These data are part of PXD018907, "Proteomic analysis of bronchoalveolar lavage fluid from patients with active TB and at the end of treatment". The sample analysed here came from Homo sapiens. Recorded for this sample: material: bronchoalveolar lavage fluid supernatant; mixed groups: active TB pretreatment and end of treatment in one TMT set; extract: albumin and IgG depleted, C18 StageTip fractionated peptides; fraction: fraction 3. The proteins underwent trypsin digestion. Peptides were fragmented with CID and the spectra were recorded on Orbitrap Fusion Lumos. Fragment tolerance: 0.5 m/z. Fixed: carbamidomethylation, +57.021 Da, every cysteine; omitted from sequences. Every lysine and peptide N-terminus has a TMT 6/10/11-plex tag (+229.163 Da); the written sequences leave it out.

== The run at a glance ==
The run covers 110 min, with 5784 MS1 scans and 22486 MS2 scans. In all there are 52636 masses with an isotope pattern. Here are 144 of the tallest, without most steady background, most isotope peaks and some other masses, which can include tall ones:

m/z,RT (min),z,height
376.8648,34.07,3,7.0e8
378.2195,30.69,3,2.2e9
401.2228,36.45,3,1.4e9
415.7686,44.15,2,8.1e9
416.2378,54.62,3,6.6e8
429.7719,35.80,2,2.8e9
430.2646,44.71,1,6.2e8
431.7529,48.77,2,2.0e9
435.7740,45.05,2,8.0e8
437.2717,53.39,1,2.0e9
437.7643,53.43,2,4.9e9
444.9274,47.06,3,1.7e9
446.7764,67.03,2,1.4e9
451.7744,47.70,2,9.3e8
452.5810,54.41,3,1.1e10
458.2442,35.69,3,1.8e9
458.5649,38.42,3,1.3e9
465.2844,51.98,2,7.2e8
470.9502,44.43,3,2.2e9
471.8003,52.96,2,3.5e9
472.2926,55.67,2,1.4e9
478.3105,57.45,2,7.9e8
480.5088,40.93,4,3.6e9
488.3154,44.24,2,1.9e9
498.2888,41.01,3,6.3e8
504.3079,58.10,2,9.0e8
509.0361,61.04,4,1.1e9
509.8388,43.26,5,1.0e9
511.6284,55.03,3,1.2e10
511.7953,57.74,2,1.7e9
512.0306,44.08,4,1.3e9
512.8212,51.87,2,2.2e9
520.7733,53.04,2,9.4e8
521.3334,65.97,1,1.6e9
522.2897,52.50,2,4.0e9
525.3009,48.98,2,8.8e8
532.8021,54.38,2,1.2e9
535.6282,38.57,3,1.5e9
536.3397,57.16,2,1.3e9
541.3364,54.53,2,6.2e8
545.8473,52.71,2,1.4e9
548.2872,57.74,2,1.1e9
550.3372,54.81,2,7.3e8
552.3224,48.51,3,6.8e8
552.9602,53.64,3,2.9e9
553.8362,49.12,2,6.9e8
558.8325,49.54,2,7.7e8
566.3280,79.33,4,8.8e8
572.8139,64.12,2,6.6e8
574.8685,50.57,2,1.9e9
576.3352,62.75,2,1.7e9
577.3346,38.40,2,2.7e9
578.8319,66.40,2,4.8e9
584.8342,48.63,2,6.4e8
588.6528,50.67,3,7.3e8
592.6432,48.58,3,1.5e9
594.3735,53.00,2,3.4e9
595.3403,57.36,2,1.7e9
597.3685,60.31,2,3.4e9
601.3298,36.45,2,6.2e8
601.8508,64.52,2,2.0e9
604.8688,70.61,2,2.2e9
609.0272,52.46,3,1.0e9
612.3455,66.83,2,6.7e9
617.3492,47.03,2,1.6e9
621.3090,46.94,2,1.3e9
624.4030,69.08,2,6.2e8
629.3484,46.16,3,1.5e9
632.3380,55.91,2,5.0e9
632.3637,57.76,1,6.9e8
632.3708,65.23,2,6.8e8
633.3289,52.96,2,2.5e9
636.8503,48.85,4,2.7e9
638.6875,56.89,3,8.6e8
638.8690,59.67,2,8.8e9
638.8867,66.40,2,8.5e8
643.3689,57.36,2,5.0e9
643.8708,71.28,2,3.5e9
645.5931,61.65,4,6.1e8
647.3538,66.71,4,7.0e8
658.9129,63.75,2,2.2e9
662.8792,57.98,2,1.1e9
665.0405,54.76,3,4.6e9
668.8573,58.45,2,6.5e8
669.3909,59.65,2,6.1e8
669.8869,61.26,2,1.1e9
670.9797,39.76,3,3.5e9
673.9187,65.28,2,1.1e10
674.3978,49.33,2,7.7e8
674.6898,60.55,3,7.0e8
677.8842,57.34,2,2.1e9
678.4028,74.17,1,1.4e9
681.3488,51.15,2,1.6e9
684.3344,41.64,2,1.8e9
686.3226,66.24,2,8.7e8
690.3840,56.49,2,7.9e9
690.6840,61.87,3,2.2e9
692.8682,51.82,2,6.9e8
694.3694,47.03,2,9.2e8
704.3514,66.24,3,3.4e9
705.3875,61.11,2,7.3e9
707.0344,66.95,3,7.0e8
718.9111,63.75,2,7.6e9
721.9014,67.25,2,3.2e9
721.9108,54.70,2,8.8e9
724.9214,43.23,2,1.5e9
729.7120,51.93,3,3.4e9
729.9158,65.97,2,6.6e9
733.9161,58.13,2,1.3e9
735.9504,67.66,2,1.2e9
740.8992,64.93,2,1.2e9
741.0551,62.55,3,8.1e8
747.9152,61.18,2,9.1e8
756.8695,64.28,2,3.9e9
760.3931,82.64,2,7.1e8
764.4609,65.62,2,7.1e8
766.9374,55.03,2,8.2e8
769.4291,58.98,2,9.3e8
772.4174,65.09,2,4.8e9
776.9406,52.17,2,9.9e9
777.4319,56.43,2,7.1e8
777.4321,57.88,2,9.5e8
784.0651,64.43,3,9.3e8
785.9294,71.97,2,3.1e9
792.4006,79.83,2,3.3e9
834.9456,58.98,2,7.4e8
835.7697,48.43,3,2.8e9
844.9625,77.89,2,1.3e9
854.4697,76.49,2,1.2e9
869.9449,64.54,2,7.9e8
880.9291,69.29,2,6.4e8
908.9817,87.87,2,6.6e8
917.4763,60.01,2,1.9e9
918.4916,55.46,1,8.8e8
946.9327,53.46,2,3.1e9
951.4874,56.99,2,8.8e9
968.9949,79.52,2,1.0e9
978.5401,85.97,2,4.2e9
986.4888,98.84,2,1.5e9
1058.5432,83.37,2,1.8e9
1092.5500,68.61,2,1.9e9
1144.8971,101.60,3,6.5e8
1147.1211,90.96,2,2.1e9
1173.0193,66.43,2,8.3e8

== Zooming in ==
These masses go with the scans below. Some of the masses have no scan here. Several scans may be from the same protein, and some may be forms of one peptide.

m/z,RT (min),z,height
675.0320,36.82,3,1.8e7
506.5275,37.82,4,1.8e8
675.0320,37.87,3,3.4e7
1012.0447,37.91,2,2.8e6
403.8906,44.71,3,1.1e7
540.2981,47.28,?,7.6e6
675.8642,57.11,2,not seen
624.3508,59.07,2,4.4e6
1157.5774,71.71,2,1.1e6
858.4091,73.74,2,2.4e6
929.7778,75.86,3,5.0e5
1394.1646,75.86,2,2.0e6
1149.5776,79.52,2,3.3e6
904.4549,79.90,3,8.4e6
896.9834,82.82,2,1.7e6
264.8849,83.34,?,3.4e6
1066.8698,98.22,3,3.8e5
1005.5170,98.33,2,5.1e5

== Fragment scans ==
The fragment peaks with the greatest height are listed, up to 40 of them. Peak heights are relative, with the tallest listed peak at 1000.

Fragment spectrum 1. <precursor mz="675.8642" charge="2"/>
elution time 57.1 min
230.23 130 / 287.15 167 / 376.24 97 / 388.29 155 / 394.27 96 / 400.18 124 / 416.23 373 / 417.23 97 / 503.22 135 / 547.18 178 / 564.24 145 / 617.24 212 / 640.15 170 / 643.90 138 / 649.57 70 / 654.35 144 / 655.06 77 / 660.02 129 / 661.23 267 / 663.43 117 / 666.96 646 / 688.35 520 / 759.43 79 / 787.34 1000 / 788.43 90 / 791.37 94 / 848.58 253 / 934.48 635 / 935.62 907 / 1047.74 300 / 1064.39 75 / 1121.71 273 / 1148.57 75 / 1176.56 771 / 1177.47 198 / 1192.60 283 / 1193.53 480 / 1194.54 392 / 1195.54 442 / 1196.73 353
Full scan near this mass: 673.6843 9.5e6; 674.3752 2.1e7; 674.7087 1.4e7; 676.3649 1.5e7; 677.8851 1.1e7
What each peak is: {"564.24": "y(4)", "663.43": "y(5)", "791.37": "y(7)", "848.58": "y(8)", "935.62": "y(9)", "1064.39": "y(10)", "287.15": "b(1)", "416.23": "b(2)", "503.22": "b(3)", "617.24": "b(5)", "688.35": "b(6)", "787.34": "b(7)", "934.48": "b(8)", "1047.74": "b(9)", "1176.56": "b(10)", "400.18": "y(3)-NH3", "547.18": "y(4)-NH3", "388.29": "a(2)", "759.43": "a(7)", "1148.57": "a(10)", "666.96": "parent-H2O^2", "788.43": "b(7)+i", "1177.47": "b(10)+i"}
Peptide: GESGGAVFLER, probability 0.99
From: Complement C2 (C2, P06681)

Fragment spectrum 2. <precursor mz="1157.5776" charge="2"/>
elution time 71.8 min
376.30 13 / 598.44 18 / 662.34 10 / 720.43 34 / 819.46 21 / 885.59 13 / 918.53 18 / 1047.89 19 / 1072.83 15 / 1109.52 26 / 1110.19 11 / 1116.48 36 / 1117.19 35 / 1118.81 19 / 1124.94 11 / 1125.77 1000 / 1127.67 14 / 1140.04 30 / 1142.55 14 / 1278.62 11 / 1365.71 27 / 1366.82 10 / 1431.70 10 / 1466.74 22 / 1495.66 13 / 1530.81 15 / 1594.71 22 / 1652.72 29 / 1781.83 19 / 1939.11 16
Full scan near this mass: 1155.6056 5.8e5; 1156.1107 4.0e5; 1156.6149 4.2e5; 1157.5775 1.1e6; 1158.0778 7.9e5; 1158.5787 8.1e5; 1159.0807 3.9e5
What each peak is: {"376.30": "y(1)", "720.43": "y(4)", "819.46": "y(5)", "918.53": "y(6)", "1365.71": "y(10)", "1466.74": "y(11)", "1652.72": "y(12)", "662.34": "b(4)", "1495.66": "b(11)", "1594.71": "b(12)", "1366.82": "y(10)+i"}
Peptide: M(ox)GVEWTSCAEVVSQEK, probability 0.90
From: Complement C2 (C2, P06681)

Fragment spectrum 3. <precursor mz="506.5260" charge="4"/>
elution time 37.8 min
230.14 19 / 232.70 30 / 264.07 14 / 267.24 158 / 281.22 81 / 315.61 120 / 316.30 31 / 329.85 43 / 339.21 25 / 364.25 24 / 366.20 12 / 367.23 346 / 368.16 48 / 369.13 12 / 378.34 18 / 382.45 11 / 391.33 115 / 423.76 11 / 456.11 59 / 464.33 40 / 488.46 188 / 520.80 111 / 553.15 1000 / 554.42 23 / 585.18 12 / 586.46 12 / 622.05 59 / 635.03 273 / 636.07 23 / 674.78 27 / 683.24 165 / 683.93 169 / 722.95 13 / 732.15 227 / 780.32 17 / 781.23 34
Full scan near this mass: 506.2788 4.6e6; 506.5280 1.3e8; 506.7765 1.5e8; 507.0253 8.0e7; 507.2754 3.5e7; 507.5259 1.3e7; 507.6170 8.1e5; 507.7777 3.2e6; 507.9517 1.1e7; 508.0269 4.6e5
What each peak is: {"635.03": "y(10)^2", "683.24": "y(11)^2", "456.11": "y(11)^3", "732.15": "y(12)^2", "488.46": "y(12)^3", "520.80": "y(13)^3", "553.15": "y(14)^3", "367.23": "b(1)", "464.33": "b(2)", "232.70": "b(2)^2", "281.22": "b(3)^2", "329.85": "b(4)^2", "622.05": "b(9)^2", "339.21": "a(1)", "391.33": "y(6)^2 or y(9)^3", "368.16": "b(1)+i"}
Peptide: HPPPPPFQN(deam)QQRPPR, probability 0.90 / HPPPPPFQ(deam)NQQRPPR, probability 0.05
Localization is not certain.
From: Proline-rich protein 4 (PRR4, Q16378)

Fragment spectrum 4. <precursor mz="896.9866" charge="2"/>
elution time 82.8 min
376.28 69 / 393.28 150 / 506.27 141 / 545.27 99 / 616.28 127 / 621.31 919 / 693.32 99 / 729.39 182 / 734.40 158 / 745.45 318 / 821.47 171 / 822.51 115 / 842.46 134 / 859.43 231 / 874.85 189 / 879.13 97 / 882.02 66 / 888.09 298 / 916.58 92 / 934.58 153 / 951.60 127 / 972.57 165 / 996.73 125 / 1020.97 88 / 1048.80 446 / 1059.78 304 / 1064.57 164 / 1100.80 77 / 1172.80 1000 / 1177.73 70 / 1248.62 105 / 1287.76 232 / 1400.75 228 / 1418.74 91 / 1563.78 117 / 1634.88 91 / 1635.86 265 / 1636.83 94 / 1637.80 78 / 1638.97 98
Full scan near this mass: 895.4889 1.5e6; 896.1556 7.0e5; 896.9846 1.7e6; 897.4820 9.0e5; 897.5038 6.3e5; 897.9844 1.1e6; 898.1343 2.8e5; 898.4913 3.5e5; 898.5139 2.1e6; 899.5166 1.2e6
What each peak is: {"745.45": "y(7)", "859.43": "y(8)", "972.57": "y(9)", "1059.78": "y(10)", "1172.80": "y(11)", "1287.76": "y(12)", "1400.75": "y(13)", "393.28": "b(1)", "506.27": "b(2)", "621.31": "b(3)", "734.40": "b(4)", "821.47": "b(5)", "934.58": "b(6)", "1048.80": "b(7)", "1418.74": "b(11)", "842.46": "y(8)-NH3", "916.58": "b(6)-H2O", "888.09": "parent-H2O^2", "822.51": "b(5)+i"}
Peptide: YLDLSLNPSGEVTR, probability 0.99
From: CD166 antigen (ALCAM, Q13740)

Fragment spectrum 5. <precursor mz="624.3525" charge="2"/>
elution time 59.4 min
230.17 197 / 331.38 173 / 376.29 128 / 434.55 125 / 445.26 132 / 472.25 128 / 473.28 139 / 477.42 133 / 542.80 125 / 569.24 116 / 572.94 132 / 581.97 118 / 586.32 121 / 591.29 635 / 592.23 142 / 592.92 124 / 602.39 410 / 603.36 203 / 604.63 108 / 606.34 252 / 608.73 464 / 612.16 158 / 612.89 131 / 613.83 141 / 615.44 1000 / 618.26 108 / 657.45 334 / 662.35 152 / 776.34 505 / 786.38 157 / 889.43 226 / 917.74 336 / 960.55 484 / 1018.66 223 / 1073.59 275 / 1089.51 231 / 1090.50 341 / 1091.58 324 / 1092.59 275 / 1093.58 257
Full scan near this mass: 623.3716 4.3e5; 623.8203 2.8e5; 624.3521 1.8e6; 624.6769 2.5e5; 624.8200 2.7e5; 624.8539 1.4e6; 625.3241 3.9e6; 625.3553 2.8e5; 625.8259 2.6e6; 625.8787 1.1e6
What each peak is: {"472.25": "y(4)", "586.32": "y(5)", "657.45": "y(6)", "786.38": "y(7)", "917.74": "y(8)", "591.29": "b(3)", "662.35": "b(4)", "776.34": "b(5)", "889.43": "b(6)", "960.55": "b(7)", "1073.59": "b(8)", "615.44": "parent-H2O^2", "592.23": "b(3)+i"}
Peptide: TMEANLALR, probability 0.99
From: Complement C2 (C2, P06681)

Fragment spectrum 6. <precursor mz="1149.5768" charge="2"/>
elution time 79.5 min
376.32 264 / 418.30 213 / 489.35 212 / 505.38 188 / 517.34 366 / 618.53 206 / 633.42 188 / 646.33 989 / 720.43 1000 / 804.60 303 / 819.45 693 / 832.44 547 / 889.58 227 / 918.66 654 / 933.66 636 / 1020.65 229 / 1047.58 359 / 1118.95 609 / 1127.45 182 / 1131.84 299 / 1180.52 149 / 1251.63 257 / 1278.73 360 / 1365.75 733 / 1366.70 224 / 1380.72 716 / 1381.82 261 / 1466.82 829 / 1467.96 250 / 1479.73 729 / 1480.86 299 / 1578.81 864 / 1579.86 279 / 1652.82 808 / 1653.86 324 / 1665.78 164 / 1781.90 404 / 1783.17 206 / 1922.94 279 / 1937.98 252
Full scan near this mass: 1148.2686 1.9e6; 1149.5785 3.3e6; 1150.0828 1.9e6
Against scan 2, this peptide measures about 16.00 Da lighter. Recurring here: that scan's y(1), y(4), y(5), y(6), y(10), y(11) and y(12). Moved by the same mass: that scan's b(4) to 646.33, b(11) to 1479.73, b(12) to 1578.81.
What each peak is: {"376.32": "y(1)", "505.38": "y(2)", "633.42": "y(3)", "720.43": "y(4)", "819.45": "y(5)", "918.66": "y(6)", "1047.58": "y(7)", "1278.73": "y(9)", "1365.75": "y(10)", "1466.82": "y(11)", "1652.82": "y(12)", "1781.90": "y(13)", "1937.98": "y(15)", "418.30": "b(2)", "517.34": "b(3)", "646.33": "b(4)", "832.44": "b(5)", "933.66": "b(6)", "1020.65": "b(7)", "1180.52": "b(8)", "1251.63": "b(9)", "1380.72": "b(10)", "1479.73": "b(11)", "1578.81": "b(12)", "1665.78": "b(13)", "1922.94": "b(15)", "489.35": "a(3)", "618.53": "a(4)", "1366.70": "y(10)+i", "1381.82": "b(10)+i", "1467.96": "y(11)+i", "1480.86": "b(11)+i", "1579.86": "b(12)+i", "1653.86": "y(12)+i"}
Peptide: MGVEWTSCAEVVSQEK, probability 0.99
From: Complement C2 (C2, P06681)

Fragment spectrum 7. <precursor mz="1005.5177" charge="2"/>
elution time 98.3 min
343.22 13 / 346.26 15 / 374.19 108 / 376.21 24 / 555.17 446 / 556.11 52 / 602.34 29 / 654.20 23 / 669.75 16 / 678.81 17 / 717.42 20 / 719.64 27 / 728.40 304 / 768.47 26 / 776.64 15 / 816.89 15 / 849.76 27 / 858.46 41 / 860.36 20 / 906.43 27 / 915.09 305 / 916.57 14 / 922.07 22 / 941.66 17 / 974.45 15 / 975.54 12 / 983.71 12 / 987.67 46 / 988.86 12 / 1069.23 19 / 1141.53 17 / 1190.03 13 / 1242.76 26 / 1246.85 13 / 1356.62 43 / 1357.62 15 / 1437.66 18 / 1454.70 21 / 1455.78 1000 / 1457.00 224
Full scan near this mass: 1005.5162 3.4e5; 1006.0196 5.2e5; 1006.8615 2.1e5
What each peak is: {"555.17": "y(4)", "654.20": "y(5)", "768.47": "y(6)", "1141.53": "b(8)", "1242.76": "b(9)", "1356.62": "b(10)", "1455.78": "b(11)", "1454.70": "y(12)-NH3", "556.11": "y(4)+i", "1357.62": "b(10)+i"}
Peptide: IPVTDEEQTNVPYIY, probability 0.90
From: Thioredoxin reductase 1, cytoplasmic (TXNRD1, Q16881)

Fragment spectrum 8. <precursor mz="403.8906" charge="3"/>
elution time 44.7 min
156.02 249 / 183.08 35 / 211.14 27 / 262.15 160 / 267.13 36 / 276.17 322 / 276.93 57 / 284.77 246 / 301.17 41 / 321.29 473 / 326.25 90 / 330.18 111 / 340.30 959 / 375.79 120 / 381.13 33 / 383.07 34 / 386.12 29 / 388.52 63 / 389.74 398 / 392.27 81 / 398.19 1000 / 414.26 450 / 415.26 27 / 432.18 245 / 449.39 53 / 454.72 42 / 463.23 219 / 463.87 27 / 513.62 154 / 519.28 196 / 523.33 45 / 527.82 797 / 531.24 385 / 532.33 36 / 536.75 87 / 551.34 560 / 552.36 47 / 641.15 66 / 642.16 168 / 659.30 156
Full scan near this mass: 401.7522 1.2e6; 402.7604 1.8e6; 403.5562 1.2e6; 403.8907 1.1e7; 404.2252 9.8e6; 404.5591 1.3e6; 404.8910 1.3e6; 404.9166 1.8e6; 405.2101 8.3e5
What each peak is: {"156.02": "y(1)", "432.18": "y(3)", "531.24": "y(4)", "659.30": "y(5)", "330.18": "y(5)^2", "301.17": "b(1)", "414.26": "b(2)", "551.34": "b(3)", "276.17": "b(3)^2", "340.30": "b(4)^2", "389.74": "b(5)^2", "463.23": "b(6)^2", "527.82": "b(7)^2", "267.13": "y(2)-H2O", "523.33": "a(3)", "519.28": "b(7)-NH3^2 or b(7)-H2O^2", "398.19": "parent-H2O^3", "415.26": "b(2)+i", "532.33": "y(4)+i", "552.36": "b(3)+i"}
Peptide: ALHQVFEH, probability 0.99
From: Complement C2 (C2, P06681)

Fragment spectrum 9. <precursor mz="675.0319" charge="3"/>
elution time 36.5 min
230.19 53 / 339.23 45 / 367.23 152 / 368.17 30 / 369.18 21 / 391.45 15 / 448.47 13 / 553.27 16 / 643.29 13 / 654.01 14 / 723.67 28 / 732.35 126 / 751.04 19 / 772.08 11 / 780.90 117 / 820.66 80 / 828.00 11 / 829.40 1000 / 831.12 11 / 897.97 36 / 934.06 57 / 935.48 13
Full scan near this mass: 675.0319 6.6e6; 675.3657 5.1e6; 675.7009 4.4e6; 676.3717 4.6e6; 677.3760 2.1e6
What each peak is: {"732.35": "y(12)^2", "780.90": "y(13)^2", "829.40": "y(14)^2", "367.23": "b(1)", "820.66": "y(14)-NH3^2", "339.23": "a(1)", "368.17": "b(1)+i"}
Peptide: HPPPPPFQN(deam)QQRPPR, probability 0.50 / HPPPPPFQ(deam)NQQRPPR, probability 0.15 / HPPPPPFQNQQ(deam)RPPR, probability 0.10 / HPPPPPFQNQ(deam)QRPPR, probability 0.10
Localization is not certain.
From: Proline-rich protein 4 (PRR4, Q16378)

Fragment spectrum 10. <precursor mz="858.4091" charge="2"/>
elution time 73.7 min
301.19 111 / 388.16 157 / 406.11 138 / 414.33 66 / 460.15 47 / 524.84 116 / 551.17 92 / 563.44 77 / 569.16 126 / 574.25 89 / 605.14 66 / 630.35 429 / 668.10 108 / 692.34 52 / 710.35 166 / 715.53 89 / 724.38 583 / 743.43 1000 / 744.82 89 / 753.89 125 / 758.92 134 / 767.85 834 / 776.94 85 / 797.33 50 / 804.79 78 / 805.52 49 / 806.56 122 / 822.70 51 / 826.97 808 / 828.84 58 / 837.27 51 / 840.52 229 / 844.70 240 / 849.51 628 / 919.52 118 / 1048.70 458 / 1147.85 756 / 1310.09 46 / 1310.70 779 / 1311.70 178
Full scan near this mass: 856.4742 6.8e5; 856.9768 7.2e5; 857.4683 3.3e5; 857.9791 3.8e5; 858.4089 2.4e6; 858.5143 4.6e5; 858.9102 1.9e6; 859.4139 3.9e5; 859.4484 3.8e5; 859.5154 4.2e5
What each peak is: {"406.11": "y(3)", "569.16": "y(4)", "668.10": "y(5)", "797.33": "y(6)", "563.44": "b(3)", "692.34": "b(4)", "806.56": "b(5)", "919.52": "b(6)", "1048.70": "b(7)", "1147.85": "b(8)", "1310.70": "b(9)", "724.38": "b(10)^2", "767.85": "b(11)^2", "388.16": "y(3)-H2O", "551.17": "y(4)-H2O", "849.51": "parent-H2O^2", "1311.70": "b(9)+i"}
Peptide: FGEENIEVYHSY, probability 0.99
From: Thioredoxin reductase 1, cytoplasmic (TXNRD1, Q16881)

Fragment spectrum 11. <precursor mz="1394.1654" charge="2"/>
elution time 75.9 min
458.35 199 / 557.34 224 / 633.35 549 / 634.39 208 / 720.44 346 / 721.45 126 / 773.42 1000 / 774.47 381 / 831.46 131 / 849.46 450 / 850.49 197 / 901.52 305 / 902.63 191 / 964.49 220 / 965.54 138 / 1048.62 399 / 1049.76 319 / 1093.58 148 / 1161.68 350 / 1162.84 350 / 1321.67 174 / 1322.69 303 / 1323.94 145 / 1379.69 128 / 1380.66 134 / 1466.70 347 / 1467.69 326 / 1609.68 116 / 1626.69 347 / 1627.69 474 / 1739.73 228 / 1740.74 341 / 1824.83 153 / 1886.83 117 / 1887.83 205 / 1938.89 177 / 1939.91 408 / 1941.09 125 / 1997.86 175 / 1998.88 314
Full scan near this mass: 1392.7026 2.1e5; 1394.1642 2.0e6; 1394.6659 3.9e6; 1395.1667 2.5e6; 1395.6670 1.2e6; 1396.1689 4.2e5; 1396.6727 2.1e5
What each peak is: {"633.35": "y(3)", "720.44": "y(4)", "849.46": "y(5)", "964.49": "y(6)", "1093.58": "y(7)", "1322.69": "y(9)", "1379.69": "y(10)", "1466.70": "y(11)", "1626.69": "y(12)", "1739.73": "y(13)", "1886.83": "y(14)", "458.35": "b(2)", "557.34": "b(3)", "773.42": "b(5)", "901.52": "b(6)", "1048.62": "b(7)", "1161.68": "b(8)", "1321.67": "b(9)", "1938.89": "b(15)", "831.46": "y(5)-H2O", "1609.68": "y(12)-NH3", "1997.86": "y(15)-NH3", "1380.66": "a(10)", "634.39": "y(3)+i", "721.45": "y(4)+i", "774.47": "b(5)+i", "850.49": "y(5)+i", "902.63": "b(6)+i", "965.54": "y(6)+i", "1049.76": "b(7)+i", "1467.69": "y(11)+i"}
Peptide: EVVTDQFLCSGTQEDESPCK, probability 0.99
From: Complement C2 (C2, P06681)

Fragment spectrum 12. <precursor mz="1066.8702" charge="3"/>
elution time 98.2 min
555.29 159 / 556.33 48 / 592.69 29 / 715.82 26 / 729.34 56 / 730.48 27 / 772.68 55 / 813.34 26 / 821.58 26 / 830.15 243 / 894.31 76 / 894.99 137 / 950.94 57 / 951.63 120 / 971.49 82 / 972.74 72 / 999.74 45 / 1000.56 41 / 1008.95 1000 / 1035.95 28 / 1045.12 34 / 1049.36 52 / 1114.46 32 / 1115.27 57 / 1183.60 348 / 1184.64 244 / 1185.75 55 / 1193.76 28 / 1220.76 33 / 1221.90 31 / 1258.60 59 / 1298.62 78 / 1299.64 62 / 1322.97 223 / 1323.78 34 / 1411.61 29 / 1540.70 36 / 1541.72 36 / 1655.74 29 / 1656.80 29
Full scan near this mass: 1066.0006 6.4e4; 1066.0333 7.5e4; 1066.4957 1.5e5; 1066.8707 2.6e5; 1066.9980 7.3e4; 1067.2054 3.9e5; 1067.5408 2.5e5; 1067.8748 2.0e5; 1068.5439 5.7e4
What each peak is: {"555.29": "y(5)", "813.34": "y(7)", "971.49": "y(9)", "1183.60": "y(11)", "1298.62": "y(12)", "1411.61": "y(13)", "1540.70": "y(14)", "1655.74": "y(15)", "729.34": "b(4)", "1220.76": "b(8)", "715.82": "b(10)^2", "772.68": "b(11)^2", "830.15": "b(12)^2", "950.94": "b(14)^2", "1008.95": "b(15)^2", "1193.76": "b(19)^2", "1258.60": "b(20)^2", "1322.97": "b(21)^2", "556.33": "y(5)+i", "730.48": "b(4)+i", "1184.64": "y(11)+i", "1221.90": "b(8)+i", "1541.72": "y(14)+i", "1656.80": "y(15)+i"}
Peptide: RLDDYLNTPLLDEIDPDSAEEPPVSR, probability 0.90
From: Chloride intracellular channel protein 2 (CLIC2, O15247)

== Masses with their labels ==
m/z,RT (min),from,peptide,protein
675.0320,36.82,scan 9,HPPPPPFQN(deam)QQRPPR (site uncertain),PRR4
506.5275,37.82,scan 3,HPPPPPFQN(deam)QQRPPR (site uncertain),PRR4
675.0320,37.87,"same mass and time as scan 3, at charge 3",HPPPPPFQN(deam)QQRPPR (site uncertain),PRR4
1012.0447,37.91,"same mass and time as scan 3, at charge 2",HPPPPPFQN(deam)QQRPPR (site uncertain),PRR4
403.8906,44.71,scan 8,ALHQVFEH,C2
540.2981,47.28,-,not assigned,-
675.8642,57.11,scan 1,GESGGAVFLER,C2
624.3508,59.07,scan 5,TMEANLALR,C2
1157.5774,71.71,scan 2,M(ox)GVEWTSCAEVVSQEK,C2
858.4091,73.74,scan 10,FGEENIEVYHSY,TXNRD1
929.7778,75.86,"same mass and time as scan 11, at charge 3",EVVTDQFLCSGTQEDESPCK,C2
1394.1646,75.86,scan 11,EVVTDQFLCSGTQEDESPCK,C2
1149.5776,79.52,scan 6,MGVEWTSCAEVVSQEK,C2
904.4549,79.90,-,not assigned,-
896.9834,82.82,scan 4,YLDLSLNPSGEVTR,ALCAM
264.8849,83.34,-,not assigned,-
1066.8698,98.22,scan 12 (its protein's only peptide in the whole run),RLDDYLNTPLLDEIDPDSAEEPPVSR,CLIC2 (rests on one peptide)
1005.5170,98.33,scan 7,IPVTDEEQTNVPYIY,TXNRD1

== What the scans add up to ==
- Scans 1, 2, 5, 6, 8 and 11: 5 peptides of Complement C2 (C2, P06681). These scans cover residues 444-451, 585-593, 631-646 and 657-687 of its 752 residues.
- Scans 7 and 10: 2 peptides of Thioredoxin reductase 1, cytoplasmic (TXNRD1, Q16881). These scans cover residues 466-480 and 544-555 of its 649 residues.